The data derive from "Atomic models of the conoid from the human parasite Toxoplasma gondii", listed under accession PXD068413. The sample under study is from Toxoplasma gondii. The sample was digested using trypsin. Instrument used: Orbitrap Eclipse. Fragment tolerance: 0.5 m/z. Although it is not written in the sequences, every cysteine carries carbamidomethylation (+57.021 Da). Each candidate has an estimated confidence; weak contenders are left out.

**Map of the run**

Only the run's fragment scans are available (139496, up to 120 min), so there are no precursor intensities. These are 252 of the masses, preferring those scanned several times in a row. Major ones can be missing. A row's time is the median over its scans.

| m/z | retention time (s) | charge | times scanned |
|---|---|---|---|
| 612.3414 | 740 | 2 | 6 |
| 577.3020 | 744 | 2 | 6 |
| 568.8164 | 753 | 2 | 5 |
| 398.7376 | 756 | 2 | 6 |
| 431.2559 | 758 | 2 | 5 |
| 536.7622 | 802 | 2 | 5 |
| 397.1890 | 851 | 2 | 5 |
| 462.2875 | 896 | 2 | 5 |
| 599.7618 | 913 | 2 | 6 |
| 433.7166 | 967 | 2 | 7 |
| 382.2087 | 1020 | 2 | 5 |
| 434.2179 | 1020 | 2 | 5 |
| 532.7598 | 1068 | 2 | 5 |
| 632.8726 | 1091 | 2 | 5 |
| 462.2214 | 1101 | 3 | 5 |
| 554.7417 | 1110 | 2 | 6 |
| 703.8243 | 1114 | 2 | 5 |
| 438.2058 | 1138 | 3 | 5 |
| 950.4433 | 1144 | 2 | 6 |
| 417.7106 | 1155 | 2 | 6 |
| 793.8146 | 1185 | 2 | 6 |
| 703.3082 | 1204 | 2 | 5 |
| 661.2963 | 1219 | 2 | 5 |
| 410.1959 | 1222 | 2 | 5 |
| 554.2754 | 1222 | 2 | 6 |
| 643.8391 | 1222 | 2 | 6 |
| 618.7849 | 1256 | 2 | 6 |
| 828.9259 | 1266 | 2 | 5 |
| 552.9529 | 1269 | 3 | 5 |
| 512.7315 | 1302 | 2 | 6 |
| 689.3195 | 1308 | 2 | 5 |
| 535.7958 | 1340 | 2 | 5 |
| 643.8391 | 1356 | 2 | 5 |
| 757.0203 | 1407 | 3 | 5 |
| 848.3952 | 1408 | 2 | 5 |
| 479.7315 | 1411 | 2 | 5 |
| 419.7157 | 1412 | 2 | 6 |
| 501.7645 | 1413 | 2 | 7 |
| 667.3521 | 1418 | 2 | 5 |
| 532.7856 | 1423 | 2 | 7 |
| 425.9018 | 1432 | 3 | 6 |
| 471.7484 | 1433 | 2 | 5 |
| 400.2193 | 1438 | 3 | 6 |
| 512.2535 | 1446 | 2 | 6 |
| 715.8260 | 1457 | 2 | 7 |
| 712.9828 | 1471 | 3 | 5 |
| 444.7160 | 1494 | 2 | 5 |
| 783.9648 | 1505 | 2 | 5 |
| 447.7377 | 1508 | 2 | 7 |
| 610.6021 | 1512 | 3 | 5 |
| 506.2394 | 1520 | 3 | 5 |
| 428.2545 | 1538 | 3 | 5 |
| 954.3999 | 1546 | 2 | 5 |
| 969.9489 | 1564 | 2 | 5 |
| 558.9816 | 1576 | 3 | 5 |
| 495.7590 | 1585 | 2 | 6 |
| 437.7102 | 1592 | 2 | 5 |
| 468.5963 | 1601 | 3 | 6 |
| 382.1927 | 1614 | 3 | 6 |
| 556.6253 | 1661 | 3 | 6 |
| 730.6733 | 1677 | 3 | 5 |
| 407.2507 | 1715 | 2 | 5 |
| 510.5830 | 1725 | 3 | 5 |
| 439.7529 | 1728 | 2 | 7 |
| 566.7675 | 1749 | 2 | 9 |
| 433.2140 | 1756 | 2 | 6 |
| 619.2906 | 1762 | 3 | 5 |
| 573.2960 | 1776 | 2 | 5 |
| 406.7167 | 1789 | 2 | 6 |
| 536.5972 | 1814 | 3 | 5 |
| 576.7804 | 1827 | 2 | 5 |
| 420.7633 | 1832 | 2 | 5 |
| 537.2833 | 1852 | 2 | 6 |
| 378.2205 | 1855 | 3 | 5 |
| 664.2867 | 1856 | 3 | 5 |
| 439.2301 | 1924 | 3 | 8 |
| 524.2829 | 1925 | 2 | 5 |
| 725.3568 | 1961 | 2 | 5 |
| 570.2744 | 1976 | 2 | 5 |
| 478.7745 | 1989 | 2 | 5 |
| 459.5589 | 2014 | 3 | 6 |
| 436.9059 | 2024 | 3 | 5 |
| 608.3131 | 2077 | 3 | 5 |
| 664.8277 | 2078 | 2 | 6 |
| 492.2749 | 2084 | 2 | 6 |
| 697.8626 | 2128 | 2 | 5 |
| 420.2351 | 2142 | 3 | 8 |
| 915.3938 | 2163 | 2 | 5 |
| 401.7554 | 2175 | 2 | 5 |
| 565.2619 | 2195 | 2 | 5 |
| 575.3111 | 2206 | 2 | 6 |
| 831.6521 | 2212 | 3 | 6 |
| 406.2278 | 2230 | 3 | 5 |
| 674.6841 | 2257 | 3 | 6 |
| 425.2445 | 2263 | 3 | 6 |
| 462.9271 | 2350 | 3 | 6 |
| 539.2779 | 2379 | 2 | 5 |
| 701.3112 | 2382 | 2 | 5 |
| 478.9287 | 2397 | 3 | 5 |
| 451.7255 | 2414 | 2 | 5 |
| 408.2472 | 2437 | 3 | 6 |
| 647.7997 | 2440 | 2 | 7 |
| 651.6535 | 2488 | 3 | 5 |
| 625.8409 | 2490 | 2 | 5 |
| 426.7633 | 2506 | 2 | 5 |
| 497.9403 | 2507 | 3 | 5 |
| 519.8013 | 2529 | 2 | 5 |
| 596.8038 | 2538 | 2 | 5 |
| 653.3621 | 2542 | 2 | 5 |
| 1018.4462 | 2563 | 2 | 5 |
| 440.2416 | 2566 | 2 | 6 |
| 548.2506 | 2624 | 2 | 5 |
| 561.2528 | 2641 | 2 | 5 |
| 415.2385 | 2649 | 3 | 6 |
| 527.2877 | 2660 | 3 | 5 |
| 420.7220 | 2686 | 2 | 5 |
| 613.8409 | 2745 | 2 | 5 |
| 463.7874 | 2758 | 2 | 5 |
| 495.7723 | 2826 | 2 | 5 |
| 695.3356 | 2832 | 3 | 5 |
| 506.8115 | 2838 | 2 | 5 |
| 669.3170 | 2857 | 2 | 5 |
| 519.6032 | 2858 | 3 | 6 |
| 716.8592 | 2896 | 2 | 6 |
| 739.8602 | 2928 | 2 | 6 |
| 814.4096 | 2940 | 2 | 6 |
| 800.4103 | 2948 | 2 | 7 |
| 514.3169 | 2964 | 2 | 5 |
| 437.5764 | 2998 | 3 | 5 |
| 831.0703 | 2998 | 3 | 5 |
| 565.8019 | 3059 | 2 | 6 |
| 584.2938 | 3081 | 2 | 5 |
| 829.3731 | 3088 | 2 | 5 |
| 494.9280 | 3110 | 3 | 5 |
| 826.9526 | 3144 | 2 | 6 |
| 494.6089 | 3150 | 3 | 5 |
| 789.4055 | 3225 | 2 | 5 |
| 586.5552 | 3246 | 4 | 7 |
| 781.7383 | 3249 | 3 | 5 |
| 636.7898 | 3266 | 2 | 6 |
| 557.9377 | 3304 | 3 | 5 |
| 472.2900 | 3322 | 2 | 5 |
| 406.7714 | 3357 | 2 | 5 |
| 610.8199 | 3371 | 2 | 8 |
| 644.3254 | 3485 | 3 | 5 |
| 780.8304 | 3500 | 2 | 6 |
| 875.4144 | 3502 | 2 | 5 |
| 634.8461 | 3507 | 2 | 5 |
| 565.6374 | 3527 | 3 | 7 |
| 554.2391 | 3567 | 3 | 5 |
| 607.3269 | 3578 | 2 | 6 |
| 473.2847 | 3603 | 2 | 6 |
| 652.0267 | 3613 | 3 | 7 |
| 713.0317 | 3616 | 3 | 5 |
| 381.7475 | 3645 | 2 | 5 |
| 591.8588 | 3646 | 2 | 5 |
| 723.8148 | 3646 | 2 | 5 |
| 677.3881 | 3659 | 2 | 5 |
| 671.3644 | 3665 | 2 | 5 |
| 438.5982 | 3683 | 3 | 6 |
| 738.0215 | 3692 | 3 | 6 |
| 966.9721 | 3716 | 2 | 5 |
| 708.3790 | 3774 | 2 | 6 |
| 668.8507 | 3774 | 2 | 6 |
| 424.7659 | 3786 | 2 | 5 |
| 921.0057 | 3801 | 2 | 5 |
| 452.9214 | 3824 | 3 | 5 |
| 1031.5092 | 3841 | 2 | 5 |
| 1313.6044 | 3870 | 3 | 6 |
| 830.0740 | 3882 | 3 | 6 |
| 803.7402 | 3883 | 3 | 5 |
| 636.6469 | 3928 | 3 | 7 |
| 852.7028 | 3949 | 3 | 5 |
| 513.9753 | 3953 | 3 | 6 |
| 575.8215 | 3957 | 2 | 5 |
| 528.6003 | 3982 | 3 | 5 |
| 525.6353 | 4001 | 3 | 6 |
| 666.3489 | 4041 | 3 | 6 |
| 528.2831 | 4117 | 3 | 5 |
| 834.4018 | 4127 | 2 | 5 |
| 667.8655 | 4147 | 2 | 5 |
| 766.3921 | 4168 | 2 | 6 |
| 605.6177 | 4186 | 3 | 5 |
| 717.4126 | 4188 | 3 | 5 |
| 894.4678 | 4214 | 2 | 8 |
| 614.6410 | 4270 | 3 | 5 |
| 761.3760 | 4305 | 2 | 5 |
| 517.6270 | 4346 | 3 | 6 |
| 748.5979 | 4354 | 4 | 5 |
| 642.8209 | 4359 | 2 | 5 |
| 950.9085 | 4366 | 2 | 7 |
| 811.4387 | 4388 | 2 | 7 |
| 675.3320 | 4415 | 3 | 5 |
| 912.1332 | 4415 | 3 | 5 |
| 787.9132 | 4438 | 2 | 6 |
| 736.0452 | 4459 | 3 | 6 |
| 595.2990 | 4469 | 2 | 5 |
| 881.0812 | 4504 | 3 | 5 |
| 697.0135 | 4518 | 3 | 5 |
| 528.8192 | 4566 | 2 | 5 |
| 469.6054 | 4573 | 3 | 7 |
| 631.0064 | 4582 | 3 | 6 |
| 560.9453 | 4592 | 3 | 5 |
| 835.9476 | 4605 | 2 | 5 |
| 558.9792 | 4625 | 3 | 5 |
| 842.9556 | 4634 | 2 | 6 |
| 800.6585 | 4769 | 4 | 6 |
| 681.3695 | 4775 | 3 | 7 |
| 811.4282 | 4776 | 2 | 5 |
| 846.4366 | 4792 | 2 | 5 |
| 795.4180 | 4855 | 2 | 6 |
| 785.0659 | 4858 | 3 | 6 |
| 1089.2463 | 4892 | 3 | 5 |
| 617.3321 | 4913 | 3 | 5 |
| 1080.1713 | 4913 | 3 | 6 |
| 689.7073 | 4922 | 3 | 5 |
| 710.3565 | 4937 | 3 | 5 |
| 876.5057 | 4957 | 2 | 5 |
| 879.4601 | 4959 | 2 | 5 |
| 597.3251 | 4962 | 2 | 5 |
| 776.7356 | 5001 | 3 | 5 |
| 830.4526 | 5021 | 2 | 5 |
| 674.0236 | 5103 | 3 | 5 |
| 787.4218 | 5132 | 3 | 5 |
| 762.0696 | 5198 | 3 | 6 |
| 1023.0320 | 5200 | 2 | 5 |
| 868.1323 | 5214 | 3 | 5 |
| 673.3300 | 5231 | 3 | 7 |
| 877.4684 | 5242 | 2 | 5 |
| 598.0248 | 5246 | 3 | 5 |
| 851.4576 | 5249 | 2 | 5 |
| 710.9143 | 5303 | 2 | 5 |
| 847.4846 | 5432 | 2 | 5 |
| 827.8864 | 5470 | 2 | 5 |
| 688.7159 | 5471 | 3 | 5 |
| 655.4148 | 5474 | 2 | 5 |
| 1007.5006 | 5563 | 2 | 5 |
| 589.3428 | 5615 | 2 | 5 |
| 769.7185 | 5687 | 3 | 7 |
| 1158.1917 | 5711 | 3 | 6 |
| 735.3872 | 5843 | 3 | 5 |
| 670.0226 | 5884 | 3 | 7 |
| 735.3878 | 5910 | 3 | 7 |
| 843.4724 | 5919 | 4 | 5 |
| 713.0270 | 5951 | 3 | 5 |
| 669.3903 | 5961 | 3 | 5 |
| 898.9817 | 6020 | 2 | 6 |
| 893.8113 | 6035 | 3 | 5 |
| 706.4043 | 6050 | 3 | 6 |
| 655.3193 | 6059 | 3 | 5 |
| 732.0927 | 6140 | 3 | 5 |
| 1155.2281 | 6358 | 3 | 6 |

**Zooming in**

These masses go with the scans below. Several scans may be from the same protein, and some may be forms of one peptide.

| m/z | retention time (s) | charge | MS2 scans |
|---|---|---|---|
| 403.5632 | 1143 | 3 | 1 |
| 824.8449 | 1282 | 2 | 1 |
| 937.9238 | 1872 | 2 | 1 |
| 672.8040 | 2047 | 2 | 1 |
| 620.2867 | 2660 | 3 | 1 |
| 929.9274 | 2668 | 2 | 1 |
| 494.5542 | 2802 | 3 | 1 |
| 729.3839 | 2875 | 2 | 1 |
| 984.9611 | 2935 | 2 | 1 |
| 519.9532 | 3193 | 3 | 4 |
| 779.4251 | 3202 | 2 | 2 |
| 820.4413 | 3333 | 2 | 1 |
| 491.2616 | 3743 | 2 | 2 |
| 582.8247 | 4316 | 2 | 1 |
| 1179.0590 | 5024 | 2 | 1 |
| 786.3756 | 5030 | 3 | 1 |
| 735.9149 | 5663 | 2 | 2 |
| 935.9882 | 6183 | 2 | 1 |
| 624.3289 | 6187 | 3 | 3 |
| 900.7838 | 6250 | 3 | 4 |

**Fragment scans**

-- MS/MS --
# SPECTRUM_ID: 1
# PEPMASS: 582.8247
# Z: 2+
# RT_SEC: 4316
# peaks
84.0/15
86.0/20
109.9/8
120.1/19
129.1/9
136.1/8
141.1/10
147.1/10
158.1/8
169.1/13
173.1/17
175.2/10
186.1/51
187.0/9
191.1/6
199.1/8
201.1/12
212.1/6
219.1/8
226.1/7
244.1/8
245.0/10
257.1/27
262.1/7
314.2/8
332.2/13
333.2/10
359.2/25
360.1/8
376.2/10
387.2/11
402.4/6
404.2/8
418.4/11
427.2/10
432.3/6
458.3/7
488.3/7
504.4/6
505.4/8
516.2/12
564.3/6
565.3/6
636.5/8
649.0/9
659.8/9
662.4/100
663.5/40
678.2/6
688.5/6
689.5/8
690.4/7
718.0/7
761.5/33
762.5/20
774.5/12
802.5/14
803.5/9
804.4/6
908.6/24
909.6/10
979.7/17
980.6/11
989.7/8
Match: ANAFVPFSLAK
P(correct): 99%
Protein: E3 UFM1-protein ligase 1-like N-terminal domain-containing protein (TGME49_222360, S8GU11)
Peak identities:
120.1,Imm-F
129.1,y1-H2O
147.1,y1
158.1,a2
169.1,b2-NH3
186.1,b2
257.1,b3
314.2,y3-NH3
376.2,a4
387.2,b4-NH3
404.2,b4
418.4,y4
565.3,y5
662.4,y6
663.5,y6 isotope
761.5,y7
762.5,y7 isotope
908.6,y8
909.6,y8 isotope
979.7,y9
980.6,y9 isotope

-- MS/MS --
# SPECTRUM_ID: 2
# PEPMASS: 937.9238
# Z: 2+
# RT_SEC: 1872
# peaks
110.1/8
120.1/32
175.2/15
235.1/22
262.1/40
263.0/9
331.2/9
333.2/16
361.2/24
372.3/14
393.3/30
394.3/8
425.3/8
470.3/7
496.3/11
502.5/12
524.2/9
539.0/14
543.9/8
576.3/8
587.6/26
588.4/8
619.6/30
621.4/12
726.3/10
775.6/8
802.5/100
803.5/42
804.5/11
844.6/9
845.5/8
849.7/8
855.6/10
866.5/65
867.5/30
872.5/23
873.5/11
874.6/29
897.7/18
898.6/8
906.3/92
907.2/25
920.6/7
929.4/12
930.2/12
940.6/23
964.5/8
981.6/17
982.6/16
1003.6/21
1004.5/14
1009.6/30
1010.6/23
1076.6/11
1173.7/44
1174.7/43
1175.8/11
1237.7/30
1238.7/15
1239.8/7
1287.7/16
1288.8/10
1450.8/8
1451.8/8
Match: GGFVYNPHHPNM[Oxidation]DFAR
P(correct): 99%
Protein: Inner membrane complex protein 24 (TGME49_258470, A0A125YLP9)
Peak identities:
110.1,Imm-H
120.1,Imm-F
175.2,y1
262.1,b3
333.2,a4
361.2,b4
393.3,y3
394.3,y3 isotope
496.3,a5
502.5,y8++
524.2,b5
619.6,y10++
621.4,b6-NH3
855.6,b8-NH3
866.5,y7
867.5,y7 isotope
872.5,b8
873.5,b8 isotope
981.6,a9
1003.6,y8
1004.5,y8 isotope
1009.6,b9
1010.6,b9 isotope
1237.7,y10
1238.7,y10 isotope

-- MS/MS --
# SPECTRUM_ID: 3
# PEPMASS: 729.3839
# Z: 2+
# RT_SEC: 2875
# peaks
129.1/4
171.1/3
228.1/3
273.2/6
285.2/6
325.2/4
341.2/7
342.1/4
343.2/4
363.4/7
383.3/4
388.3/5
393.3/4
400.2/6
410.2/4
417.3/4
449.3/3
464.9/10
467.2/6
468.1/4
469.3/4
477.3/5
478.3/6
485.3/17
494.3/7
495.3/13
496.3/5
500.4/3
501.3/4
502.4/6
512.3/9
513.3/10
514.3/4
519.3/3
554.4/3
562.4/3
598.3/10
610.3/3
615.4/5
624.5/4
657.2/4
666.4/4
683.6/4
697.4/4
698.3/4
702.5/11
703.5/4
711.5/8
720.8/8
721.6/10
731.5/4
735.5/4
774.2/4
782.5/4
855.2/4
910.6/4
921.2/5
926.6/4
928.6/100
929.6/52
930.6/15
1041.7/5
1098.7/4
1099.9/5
Match: GSTNGLPESGGLGLAK
P(correct): 99%
Protein: Inner membrane complex protein 24 (TGME49_258470, A0A125YLP9)
Peak identities:
129.1,y1-H2O
228.1,b3-H2O
343.2,b4-NH3
388.3,y4
400.2,b5-NH3
417.3,b5
464.9,y10++
501.3,y5
502.4,a6
512.3,b6-H2O
513.3,b6-NH3
610.3,b7-NH3
615.4,y7
702.5,y8
703.5,y8 isotope
910.6,y10-H2O
928.6,y10
929.6,y10 isotope
1041.7,y11
1098.7,y12

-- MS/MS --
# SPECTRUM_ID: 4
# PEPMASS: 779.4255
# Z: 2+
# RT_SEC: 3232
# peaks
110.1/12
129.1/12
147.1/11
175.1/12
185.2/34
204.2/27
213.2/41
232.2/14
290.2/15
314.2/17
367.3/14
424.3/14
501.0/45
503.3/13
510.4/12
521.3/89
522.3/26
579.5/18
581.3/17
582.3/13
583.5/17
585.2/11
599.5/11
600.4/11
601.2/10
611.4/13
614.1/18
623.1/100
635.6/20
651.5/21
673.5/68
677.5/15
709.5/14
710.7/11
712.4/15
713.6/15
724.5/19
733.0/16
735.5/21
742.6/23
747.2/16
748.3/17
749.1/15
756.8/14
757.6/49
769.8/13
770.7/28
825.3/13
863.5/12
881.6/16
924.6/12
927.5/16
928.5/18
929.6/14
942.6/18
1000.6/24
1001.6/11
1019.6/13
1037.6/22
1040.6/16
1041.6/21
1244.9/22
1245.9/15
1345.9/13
Match: VITPFHQTLPGYGK
P(correct): 99%
Protein: Inner membrane complex protein 24 (TGME49_258470, A0A125YLP9)
Peak identities:
110.1,Imm-H
129.1,y1-H2O
147.1,y1
185.2,a2
204.2,y2
213.2,b2
314.2,b3
367.3,y3
424.3,y4
501.0,y9++
503.3,y5-H2O
521.3,y5
522.3,y5 isotope
623.1,y11++
673.5,y12++
677.5,b6-H2O
735.5,y7
770.7,p-H2O++
863.5,y8
924.6,b8
1000.6,y9
1001.6,y9 isotope
1019.6,b9-H2O
1037.6,b9

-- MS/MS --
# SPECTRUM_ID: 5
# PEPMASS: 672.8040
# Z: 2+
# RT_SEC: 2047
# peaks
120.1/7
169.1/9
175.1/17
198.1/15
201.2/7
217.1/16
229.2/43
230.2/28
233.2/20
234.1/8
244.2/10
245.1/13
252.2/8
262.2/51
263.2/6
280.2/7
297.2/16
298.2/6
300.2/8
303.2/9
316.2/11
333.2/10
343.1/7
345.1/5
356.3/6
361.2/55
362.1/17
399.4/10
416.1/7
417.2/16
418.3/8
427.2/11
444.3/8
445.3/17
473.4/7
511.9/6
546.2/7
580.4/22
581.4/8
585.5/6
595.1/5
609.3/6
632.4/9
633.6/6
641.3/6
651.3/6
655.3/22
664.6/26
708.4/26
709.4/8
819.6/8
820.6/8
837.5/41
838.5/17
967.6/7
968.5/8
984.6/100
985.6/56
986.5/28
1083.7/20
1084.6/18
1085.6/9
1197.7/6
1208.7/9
Match: M[Oxidation]NVFEQYNQR
P(correct): 99%
Protein: Bax inhibitor-1, putative (TGME49_255900, A0A125YLC3)
Peak identities:
175.1,y1
244.2,b2-H2O
245.1,b2-NH3
262.2,b2
303.2,y2
333.2,a3
343.1,b3-H2O
361.2,b3
362.1,b3 isotope
417.2,y3
580.4,y4
581.4,y4 isotope
609.3,a5
708.4,y5
709.4,y5 isotope
837.5,y6
838.5,y6 isotope
967.6,y7-NH3
984.6,y7
985.6,y7 isotope
1083.7,y8
1197.7,y9

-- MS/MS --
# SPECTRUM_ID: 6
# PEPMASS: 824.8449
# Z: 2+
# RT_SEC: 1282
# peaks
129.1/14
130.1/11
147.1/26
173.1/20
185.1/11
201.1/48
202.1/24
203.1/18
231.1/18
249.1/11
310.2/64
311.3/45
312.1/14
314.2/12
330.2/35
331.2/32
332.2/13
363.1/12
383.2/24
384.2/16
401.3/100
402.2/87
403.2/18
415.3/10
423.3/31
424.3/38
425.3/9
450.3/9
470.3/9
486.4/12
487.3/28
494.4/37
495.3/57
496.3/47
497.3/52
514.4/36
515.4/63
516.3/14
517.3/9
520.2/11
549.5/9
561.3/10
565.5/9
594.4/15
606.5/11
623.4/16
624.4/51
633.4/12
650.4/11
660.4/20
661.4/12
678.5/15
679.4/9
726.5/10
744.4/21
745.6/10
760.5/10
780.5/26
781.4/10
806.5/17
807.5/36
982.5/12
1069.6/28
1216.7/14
Match: TETTM[Oxidation]STTWCASEK
P(correct): 90%
Protein: Inner membrane complex protein 24 (TGME49_258470, A0A125YLP9)
Peak identities:
129.1,y1-H2O
147.1,y1
231.1,b2
314.2,b3-H2O
363.1,y3
415.3,b4-H2O
594.4,y5
780.5,y6
781.4,y6 isotope
982.5,y8
1069.6,y9
1216.7,y10

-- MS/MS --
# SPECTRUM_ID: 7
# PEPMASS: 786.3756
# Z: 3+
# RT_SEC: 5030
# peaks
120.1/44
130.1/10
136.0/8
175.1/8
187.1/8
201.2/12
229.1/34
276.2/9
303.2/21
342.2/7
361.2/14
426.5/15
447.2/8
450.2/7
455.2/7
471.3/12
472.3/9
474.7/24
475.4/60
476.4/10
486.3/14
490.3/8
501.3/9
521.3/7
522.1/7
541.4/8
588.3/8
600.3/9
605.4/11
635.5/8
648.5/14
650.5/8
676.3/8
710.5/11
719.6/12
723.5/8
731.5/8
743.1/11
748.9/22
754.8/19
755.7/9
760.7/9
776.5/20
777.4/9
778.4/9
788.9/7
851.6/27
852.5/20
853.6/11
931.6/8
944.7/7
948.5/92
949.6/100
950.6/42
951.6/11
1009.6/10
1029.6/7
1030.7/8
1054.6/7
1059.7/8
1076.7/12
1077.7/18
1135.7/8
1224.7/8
Match: VEIEYPTSSGAFQPPTYEWR
P(correct): 99%
Protein: Inner membrane complex protein 24 (TGME49_258470, A0A125YLP9)
Peak identities:
120.1,Imm-F
136.0,Imm-Y
175.1,y1
201.2,a2
229.1,b2
342.2,b3
361.2,y2
426.5,y6++
471.3,b4
490.3,y3
676.3,y11++
731.5,b6
851.6,y6
931.6,y7-NH3
948.5,y7
1059.7,y8-NH3
1076.7,y8

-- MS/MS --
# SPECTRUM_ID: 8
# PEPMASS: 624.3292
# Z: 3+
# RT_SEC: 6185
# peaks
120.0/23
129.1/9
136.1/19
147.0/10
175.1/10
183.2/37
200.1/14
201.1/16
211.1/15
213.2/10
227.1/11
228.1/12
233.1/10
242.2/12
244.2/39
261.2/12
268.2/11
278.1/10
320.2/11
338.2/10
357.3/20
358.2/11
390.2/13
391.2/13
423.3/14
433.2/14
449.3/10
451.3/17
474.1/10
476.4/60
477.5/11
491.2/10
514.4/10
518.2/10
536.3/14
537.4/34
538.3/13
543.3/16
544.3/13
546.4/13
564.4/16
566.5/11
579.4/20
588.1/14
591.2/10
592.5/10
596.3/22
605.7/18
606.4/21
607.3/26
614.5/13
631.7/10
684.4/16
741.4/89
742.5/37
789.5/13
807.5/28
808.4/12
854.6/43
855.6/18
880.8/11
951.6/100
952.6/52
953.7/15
Match: LSSYLQDIPLGFFQSR
P(correct): 99%
Protein: Inner membrane complex protein 24 (TGME49_258470, A0A125YLP9)
Peak identities:
120.0,Imm-F
136.1,Imm-Y
175.1,y1
183.2,b2-H2O
201.1,b2
244.2,y2-H2O
390.2,y3
423.3,a4
451.3,b4
476.4,y8++
537.4,y4
538.3,y4 isotope
564.4,b5
684.4,y5
741.4,y6
742.5,y6 isotope
789.5,b7-H2O
807.5,b7
808.4,b7 isotope
854.6,y7
855.6,y7 isotope
951.6,y8
952.6,y8 isotope

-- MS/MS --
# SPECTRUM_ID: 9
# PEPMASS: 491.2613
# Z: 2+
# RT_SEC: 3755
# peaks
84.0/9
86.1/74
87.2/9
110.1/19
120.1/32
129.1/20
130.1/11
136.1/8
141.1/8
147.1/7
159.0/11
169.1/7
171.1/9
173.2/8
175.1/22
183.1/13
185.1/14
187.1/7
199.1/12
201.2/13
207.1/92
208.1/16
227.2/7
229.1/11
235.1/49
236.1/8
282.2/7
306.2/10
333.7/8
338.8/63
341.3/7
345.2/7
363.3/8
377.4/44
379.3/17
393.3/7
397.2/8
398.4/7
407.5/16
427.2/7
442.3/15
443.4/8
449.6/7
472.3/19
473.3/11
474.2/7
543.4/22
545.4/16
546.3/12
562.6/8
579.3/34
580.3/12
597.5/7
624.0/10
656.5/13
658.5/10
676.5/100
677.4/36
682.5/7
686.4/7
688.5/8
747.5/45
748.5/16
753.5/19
Match: unknown

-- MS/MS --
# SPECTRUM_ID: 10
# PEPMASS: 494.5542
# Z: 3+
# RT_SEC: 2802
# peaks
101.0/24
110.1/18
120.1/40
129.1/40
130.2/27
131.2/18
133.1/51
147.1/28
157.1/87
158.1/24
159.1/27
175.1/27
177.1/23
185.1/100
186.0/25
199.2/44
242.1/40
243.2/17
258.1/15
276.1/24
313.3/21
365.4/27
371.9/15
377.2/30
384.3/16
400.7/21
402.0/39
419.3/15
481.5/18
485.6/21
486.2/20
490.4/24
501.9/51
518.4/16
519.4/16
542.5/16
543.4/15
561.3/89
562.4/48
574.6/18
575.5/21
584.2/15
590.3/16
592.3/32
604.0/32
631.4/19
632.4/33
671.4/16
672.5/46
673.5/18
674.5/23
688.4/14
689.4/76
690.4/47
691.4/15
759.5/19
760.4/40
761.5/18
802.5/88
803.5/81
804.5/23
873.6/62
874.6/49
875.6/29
Match: DCGFSDAHGFLQK
P(correct): 99%
Protein: E3 UFM1-protein ligase 1-like N-terminal domain-containing protein (TGME49_222360, S8GU11)
Peak identities:
110.1,Imm-H
120.1,Imm-F
129.1,y1-H2O
147.1,y1
258.1,b2-H2O or y2-NH3
276.1,b2
365.4,y6++
377.2,b7++
400.7,y7++
501.9,y9++
518.4,y4-NH3
575.5,y10++
592.3,y5
604.0,y11++

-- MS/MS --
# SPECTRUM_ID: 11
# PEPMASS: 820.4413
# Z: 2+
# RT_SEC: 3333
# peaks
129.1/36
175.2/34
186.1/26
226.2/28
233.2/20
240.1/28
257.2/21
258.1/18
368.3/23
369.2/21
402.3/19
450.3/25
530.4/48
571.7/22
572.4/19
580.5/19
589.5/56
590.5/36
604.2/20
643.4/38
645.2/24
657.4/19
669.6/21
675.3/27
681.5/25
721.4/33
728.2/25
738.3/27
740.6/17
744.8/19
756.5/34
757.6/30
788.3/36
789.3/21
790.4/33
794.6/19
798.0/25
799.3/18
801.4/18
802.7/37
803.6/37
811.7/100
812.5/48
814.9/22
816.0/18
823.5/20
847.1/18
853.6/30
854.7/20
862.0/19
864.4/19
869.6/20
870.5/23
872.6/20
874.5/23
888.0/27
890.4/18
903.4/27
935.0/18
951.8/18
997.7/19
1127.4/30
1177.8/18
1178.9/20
Match: QQEQEQLLLQQVR
P(correct): 99%
Protein: Pre-mRNA-splicing factor 38 (TGME49_266030, S8GGV4)
Peak identities:
175.2,y1
240.1,b2-NH3
257.2,b2 or y2-NH3
402.3,y3
530.4,y4
643.4,b5 or y5
756.5,y6
811.7,p-H2O++
869.6,y7
997.7,y8

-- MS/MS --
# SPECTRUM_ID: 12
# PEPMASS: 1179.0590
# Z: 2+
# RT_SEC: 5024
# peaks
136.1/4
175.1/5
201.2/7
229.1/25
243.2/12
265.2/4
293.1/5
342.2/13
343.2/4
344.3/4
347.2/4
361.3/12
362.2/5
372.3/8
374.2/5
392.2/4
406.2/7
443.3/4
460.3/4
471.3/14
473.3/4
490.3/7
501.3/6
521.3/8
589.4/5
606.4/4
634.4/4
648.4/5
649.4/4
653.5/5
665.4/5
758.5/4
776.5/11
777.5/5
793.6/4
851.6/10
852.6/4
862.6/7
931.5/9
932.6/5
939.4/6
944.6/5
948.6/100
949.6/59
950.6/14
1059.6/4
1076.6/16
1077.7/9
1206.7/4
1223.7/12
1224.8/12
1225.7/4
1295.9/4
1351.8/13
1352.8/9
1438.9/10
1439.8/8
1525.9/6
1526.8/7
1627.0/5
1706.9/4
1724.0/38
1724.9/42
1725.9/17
Same neutral mass as scan 7, in a different charge state and at about the same time. The peaks in common include that scan's b3, b4, y1, y2, y3, y6, y7 and y8.
Match: VEIEYPTSSGAFQPPTYEWR
P(correct): 99%
Protein: Inner membrane complex protein 24 (TGME49_258470, A0A125YLP9)
Peak identities:
136.1,Imm-Y
175.1,y1
201.2,a2
229.1,b2
342.2,b3
344.3,y2-NH3
361.3,y2
443.3,a4
471.3,b4
473.3,y3-NH3
490.3,y3
606.4,a5
634.4,b5
653.5,y4
851.6,y6
852.6,y6 isotope
862.6,y15++
931.5,y7-NH3
932.6,y7-NH3 isotope
948.6,y7
949.6,y7 isotope
1059.6,y8-NH3
1076.6,y8
1077.7,y8 isotope
1206.7,y9-NH3
1223.7,y9
1351.8,y11
1352.8,y11 isotope
1438.9,y12
1439.8,y12 isotope
1525.9,y13
1526.8,y13 isotope
1627.0,y14
1706.9,y15-NH3
1724.0,y15
1724.9,y15 isotope

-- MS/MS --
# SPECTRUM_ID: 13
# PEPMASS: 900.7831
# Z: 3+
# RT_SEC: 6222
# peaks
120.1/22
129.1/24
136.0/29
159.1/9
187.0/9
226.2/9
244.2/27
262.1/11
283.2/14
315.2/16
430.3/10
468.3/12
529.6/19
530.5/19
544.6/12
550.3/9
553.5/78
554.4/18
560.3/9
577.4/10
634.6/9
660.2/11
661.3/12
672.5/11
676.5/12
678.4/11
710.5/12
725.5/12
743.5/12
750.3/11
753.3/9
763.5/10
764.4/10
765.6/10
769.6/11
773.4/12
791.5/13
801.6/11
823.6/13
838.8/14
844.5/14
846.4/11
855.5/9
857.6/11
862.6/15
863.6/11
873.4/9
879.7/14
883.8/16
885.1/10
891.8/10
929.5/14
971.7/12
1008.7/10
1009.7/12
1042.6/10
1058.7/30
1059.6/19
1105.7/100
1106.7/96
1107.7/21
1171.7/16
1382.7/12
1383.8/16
Match: DAFKPLEQELM[Oxidation]GGYPGQFFTLAPK
P(correct): 99%
Protein: Inner membrane complex protein 24 (TGME49_258470, A0A125YLP9)
Peak identities:
120.1,Imm-F
129.1,y1-H2O
136.0,Imm-Y
159.1,a2
187.0,b2
226.2,y2-H2O
244.2,y2
315.2,y3
529.6,y5
553.5,y10++
660.2,b11++
672.5,b6
676.5,y6
765.6,y14++
801.6,b7
823.6,y7
929.5,b8
1008.7,y9
1058.7,b9
1059.6,b9 isotope
1105.7,y10
1171.7,b10
1382.7,y13

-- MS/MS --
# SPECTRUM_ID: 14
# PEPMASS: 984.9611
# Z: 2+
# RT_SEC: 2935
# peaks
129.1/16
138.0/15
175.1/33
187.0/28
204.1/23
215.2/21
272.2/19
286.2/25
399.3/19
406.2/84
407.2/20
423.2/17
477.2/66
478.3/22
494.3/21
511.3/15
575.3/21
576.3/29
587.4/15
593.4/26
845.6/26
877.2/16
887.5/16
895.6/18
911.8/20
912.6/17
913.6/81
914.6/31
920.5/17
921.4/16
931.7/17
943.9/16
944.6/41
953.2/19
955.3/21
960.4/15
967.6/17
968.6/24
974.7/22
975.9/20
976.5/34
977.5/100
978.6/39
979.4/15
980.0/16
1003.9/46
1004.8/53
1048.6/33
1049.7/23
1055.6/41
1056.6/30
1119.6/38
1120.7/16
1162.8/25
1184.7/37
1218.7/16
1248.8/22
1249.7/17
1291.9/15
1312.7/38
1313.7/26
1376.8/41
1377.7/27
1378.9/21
Match: QFM[Oxidation]AVQEAAPTQM[Oxidation]LSER
P(correct): 99%
Protein: E3 UFM1-protein ligase 1-like N-terminal domain-containing protein (TGME49_222360, S8GU11)
Peak identities:
175.1,y1
286.2,y2-H2O
406.2,b3-NH3
407.2,b3-NH3 isotope
423.2,b3
477.2,b4-NH3
478.3,b4-NH3 isotope
494.3,b4
575.3,b5-H2O
576.3,b5-NH3
593.4,b5
977.5,y8
978.6,y8 isotope
1048.6,y9
1049.7,y9 isotope
1119.6,y10
1120.7,y10 isotope
1248.8,y11
1249.7,y11 isotope
1376.8,y12
1377.7,y12 isotope

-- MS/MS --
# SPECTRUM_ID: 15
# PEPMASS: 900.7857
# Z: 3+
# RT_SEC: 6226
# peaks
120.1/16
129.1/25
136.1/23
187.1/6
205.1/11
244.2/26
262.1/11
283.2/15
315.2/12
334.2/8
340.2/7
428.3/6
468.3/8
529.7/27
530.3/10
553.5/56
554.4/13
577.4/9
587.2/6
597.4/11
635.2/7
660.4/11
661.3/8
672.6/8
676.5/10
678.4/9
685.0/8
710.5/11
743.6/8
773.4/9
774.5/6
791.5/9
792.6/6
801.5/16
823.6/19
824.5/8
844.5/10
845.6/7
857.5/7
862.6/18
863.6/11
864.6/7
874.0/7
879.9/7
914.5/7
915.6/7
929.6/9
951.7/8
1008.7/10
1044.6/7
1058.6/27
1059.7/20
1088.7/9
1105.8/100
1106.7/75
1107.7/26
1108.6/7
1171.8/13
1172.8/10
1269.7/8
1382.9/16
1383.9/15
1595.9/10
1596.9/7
Same precursor as scan 13 and at about the same time. Recurring here: scan 13's y2, y3, y6, y7, y9, y10, y10++ and y13.
Match: DAFKPLEQELM[Oxidation]GGYPGQFFTLAPK
P(correct): 99%
Protein: Inner membrane complex protein 24 (TGME49_258470, A0A125YLP9)
Peak identities:
120.1,Imm-F
129.1,y1-H2O
136.1,Imm-Y
187.1,b2
244.2,y2
315.2,y3
334.2,b3
428.3,y4
529.7,y5 or b9++
553.5,y10++
635.2,y11++
672.6,b6
676.5,y6
773.4,a7
801.5,b7
823.6,y7
824.5,y7 isotope
862.6,y23+++
929.6,b8
951.7,y8
1008.7,y9
1058.6,b9
1059.7,b9 isotope
1088.7,y10-NH3
1105.8,y10
1106.7,y10 isotope
1171.8,b10
1172.8,b10 isotope
1382.9,y13
1383.9,y13 isotope
1595.9,b14
1596.9,b14 isotope

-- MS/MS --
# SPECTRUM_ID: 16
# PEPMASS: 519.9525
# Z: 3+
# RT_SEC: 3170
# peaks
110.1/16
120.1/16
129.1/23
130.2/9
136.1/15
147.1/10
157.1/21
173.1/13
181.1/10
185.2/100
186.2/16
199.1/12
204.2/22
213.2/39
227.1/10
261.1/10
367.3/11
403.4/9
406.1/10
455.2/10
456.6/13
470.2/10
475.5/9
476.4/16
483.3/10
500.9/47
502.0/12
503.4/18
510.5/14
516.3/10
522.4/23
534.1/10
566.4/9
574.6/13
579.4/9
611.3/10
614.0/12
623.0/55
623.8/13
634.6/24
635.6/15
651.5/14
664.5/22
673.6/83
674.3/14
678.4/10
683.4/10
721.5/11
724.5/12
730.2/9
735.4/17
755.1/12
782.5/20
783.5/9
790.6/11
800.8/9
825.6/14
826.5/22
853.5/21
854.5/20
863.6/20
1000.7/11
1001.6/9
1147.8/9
Same neutral mass as scan 4, in a different charge state. The peaks in common include that scan's y1, y2, y3, y7, y8, y9++, y11++ and y12++.
Match: VITPFHQTLPGYGK
P(correct): 99%
Protein: Inner membrane complex protein 24 (TGME49_258470, A0A125YLP9)
Peak identities:
110.1,Imm-H
120.1,Imm-F
129.1,y1-H2O
136.1,Imm-Y
147.1,y1
185.2,a2
204.2,y2
213.2,b2
261.1,y5++
367.3,y3
403.4,b7-H2O++
500.9,y9++
510.5,b9-H2O++
574.6,y10++
623.0,y11++
673.6,y12++
730.2,y13++
735.4,y7
863.6,y8

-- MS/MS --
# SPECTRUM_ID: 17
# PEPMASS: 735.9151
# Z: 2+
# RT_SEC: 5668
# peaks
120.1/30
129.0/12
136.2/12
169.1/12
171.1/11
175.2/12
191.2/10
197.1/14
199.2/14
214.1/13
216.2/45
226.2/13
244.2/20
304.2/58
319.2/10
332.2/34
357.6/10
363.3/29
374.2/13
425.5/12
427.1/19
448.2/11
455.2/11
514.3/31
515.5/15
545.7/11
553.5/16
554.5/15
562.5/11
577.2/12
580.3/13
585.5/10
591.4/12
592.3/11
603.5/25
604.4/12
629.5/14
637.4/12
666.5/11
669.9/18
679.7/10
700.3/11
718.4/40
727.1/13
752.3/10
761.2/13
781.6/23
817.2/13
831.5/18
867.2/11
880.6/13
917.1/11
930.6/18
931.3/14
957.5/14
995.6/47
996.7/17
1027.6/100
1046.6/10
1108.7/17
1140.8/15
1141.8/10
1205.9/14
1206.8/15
Match: TNFLDVDLPVLPK
P(correct): 99%
Protein: Pre-mRNA-splicing factor 38 (TGME49_266030, S8GGV4)
Peak identities:
120.1,Imm-F
199.2,b2-NH3
216.2,b2
226.2,y2-H2O
244.2,y2
363.3,b3
553.5,y5
591.4,b5
666.5,y6
727.1,p-H2O++
781.6,y7
880.6,y8
995.6,y9
996.7,y9 isotope
1108.7,y10

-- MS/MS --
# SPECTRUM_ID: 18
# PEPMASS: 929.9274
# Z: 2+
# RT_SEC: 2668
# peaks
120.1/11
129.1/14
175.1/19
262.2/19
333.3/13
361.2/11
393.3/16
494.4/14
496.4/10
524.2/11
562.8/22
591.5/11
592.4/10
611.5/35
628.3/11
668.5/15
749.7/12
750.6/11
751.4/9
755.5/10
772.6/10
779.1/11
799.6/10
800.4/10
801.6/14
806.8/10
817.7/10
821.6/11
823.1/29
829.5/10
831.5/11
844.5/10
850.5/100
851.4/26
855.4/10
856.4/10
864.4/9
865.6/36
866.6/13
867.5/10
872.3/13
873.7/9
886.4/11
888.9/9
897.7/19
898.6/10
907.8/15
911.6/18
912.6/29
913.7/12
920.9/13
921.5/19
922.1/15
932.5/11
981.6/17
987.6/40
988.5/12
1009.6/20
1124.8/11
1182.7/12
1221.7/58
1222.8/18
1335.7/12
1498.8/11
Against scan 2, this peptide measures about 15.99 Da lighter. The peaks in common include that scan's b3, b4, b5, b8, b9, y1 and y3. Shifted by that mass, divided by the ion's charge: that scan's y7 to 850.5, y8 to 987.6, y8++ to 494.4, y10 to 1221.7, y10++ to 611.5.
Match: GGFVYNPHHPNMDFAR
P(correct): 99%
Protein: Inner membrane complex protein 24 (TGME49_258470, A0A125YLP9)
Peak identities:
120.1,Imm-F
175.1,y1
262.2,b3
333.3,a4
361.2,b4
393.3,y3
494.4,y8++
496.4,a5
524.2,b5
562.8,y9++
611.5,y10++
668.5,y11++
799.6,y13++
850.5,y7
851.4,y7 isotope
855.4,b8-NH3
872.3,b8
920.9,p-H2O++
987.6,y8
988.5,y8 isotope
1009.6,b9
1124.8,y9
1221.7,y10
1222.8,y10 isotope
1335.7,y11
1498.8,y12

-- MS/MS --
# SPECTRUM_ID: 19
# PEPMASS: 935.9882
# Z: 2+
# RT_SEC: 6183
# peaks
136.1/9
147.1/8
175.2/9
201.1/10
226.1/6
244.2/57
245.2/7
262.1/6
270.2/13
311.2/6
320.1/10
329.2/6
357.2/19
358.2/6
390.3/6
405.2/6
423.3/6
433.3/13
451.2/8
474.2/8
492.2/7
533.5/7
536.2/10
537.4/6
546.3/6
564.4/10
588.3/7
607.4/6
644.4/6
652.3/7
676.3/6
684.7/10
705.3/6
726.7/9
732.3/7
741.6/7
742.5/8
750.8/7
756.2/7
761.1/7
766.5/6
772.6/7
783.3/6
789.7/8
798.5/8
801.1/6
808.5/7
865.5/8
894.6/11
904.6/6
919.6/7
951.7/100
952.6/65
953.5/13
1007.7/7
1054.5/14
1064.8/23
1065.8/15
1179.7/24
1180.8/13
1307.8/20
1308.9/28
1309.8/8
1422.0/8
Same neutral mass as scan 8, in a different charge state and at about the same time. Shared peaks include that scan's b2, b4, b5, y1, y3, y4, y6 and y8.
Match: LSSYLQDIPLGFFQSR
P(correct): 99%
Protein: Inner membrane complex protein 24 (TGME49_258470, A0A125YLP9)
Peak identities:
136.1,Imm-Y
175.2,y1
201.1,b2
244.2,y2-H2O
262.1,y2
270.2,b3-H2O
390.3,y3
423.3,a4
433.3,b4-H2O
451.2,b4
537.4,y4
546.3,b5-H2O
564.4,b5
741.6,y6
951.7,y8
952.6,y8 isotope
1064.8,y9
1065.8,y9 isotope
1179.7,y10
1180.8,y10 isotope
1307.8,y11

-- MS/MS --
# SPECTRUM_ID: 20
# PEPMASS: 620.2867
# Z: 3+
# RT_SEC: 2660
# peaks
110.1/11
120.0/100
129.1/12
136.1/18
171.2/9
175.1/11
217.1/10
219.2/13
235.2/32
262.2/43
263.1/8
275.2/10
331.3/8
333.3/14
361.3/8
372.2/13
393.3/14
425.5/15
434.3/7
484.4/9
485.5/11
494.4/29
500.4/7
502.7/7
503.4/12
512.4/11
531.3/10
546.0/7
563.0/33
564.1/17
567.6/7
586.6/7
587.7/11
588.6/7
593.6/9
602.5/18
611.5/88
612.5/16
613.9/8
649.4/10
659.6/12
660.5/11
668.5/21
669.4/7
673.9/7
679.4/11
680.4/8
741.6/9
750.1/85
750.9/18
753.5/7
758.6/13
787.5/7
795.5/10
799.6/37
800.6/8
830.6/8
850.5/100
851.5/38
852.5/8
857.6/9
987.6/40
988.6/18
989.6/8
Same neutral mass as scan 18, at another charge and at about the same time. Shared peaks include that scan's y3, y7, y8, y8++, y9++, y10++, y11++ and y13++.
Match: GGFVYNPHHPNMDFAR
P(correct): 99%
Protein: Inner membrane complex protein 24 (TGME49_258470, A0A125YLP9)
Peak identities:
110.1,Imm-H
120.0,Imm-F
136.1,Imm-Y
175.1,y1
262.2,b3
333.3,a4
361.3,b4
393.3,y3
494.4,y8++
500.4,y12+++
563.0,y9++
611.5,y10++
668.5,y11++
750.1,y12++
753.5,y6
799.6,y13++
850.5,y7
851.5,y7 isotope
987.6,y8
988.6,y8 isotope

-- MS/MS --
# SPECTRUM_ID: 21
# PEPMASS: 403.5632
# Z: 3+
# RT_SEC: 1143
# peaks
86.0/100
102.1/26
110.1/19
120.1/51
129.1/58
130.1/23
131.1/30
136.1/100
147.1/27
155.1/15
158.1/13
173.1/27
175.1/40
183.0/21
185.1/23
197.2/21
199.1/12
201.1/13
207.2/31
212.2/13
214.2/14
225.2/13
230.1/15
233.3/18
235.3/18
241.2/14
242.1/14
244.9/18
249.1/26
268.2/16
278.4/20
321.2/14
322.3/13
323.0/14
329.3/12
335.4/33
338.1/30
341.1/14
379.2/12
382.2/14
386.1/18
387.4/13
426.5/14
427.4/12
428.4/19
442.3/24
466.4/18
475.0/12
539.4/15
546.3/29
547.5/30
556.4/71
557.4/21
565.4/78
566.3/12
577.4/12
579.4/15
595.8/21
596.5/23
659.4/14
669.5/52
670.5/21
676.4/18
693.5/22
Match: no peptide assigned

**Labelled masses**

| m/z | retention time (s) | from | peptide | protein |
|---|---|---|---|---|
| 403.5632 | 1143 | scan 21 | unlabelled | - |
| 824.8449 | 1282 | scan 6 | TETTM[Oxidation]STTWCASEK | Inner membrane complex protein 24 (A0A125YLP9) |
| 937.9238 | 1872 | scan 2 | GGFVYNPHHPNM[Oxidation]DFAR | Inner membrane complex protein 24 (A0A125YLP9) |
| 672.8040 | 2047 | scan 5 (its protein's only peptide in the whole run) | M[Oxidation]NVFEQYNQR | Bax inhibitor-1, putative (A0A125YLC3) (rests on one peptide) |
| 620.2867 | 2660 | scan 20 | GGFVYNPHHPNMDFAR | Inner membrane complex protein 24 (A0A125YLP9) |
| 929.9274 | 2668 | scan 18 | GGFVYNPHHPNMDFAR | Inner membrane complex protein 24 (A0A125YLP9) |
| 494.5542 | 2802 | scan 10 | DCGFSDAHGFLQK | E3 UFM1-protein ligase 1-like N-terminal domain-containing protein (S8GU11) |
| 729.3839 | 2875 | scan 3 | GSTNGLPESGGLGLAK | Inner membrane complex protein 24 (A0A125YLP9) |
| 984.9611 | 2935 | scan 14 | QFM[Oxidation]AVQEAAPTQM[Oxidation]LSER | E3 UFM1-protein ligase 1-like N-terminal domain-containing protein (S8GU11) |
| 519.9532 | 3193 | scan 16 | VITPFHQTLPGYGK | Inner membrane complex protein 24 (A0A125YLP9) |
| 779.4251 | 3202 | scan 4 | VITPFHQTLPGYGK | Inner membrane complex protein 24 (A0A125YLP9) |
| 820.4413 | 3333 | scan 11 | QQEQEQLLLQQVR | Pre-mRNA-splicing factor 38 (S8GGV4) |
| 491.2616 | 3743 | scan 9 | unlabelled | - |
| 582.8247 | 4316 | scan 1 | ANAFVPFSLAK | E3 UFM1-protein ligase 1-like N-terminal domain-containing protein (S8GU11) |
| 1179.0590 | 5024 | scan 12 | VEIEYPTSSGAFQPPTYEWR | Inner membrane complex protein 24 (A0A125YLP9) |
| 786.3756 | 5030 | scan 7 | VEIEYPTSSGAFQPPTYEWR | Inner membrane complex protein 24 (A0A125YLP9) |
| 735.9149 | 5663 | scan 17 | TNFLDVDLPVLPK | Pre-mRNA-splicing factor 38 (S8GGV4) |
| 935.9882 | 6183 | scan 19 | LSSYLQDIPLGFFQSR | Inner membrane complex protein 24 (A0A125YLP9) |
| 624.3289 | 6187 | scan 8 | LSSYLQDIPLGFFQSR | Inner membrane complex protein 24 (A0A125YLP9) |
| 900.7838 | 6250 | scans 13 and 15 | DAFKPLEQELM[Oxidation]GGYPGQFFTLAPK | Inner membrane complex protein 24 (A0A125YLP9) |

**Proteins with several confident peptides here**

- Scans 1, 10 and 14: 3 peptides of E3 UFM1-protein ligase 1-like N-terminal domain-containing protein (TGME49_222360, S8GU11). These scans cover residues 10-26 and 251-274 of its 774 residues.
- Scans 2, 3, 4, 6, 7, 8, 12, 13, 15, 16, 18, 19 and 20: 7 peptides of Inner membrane complex protein 24 (TGME49_258470, A0A125YLP9). These scans cover residues 11-26, 84-97, 110-125 and 149-222 of its 284 residues.
- Scans 11 and 17: 2 peptides of Pre-mRNA-splicing factor 38 (TGME49_266030, S8GGV4). These scans cover residues 155-167 and 238-250 of its 524 residues.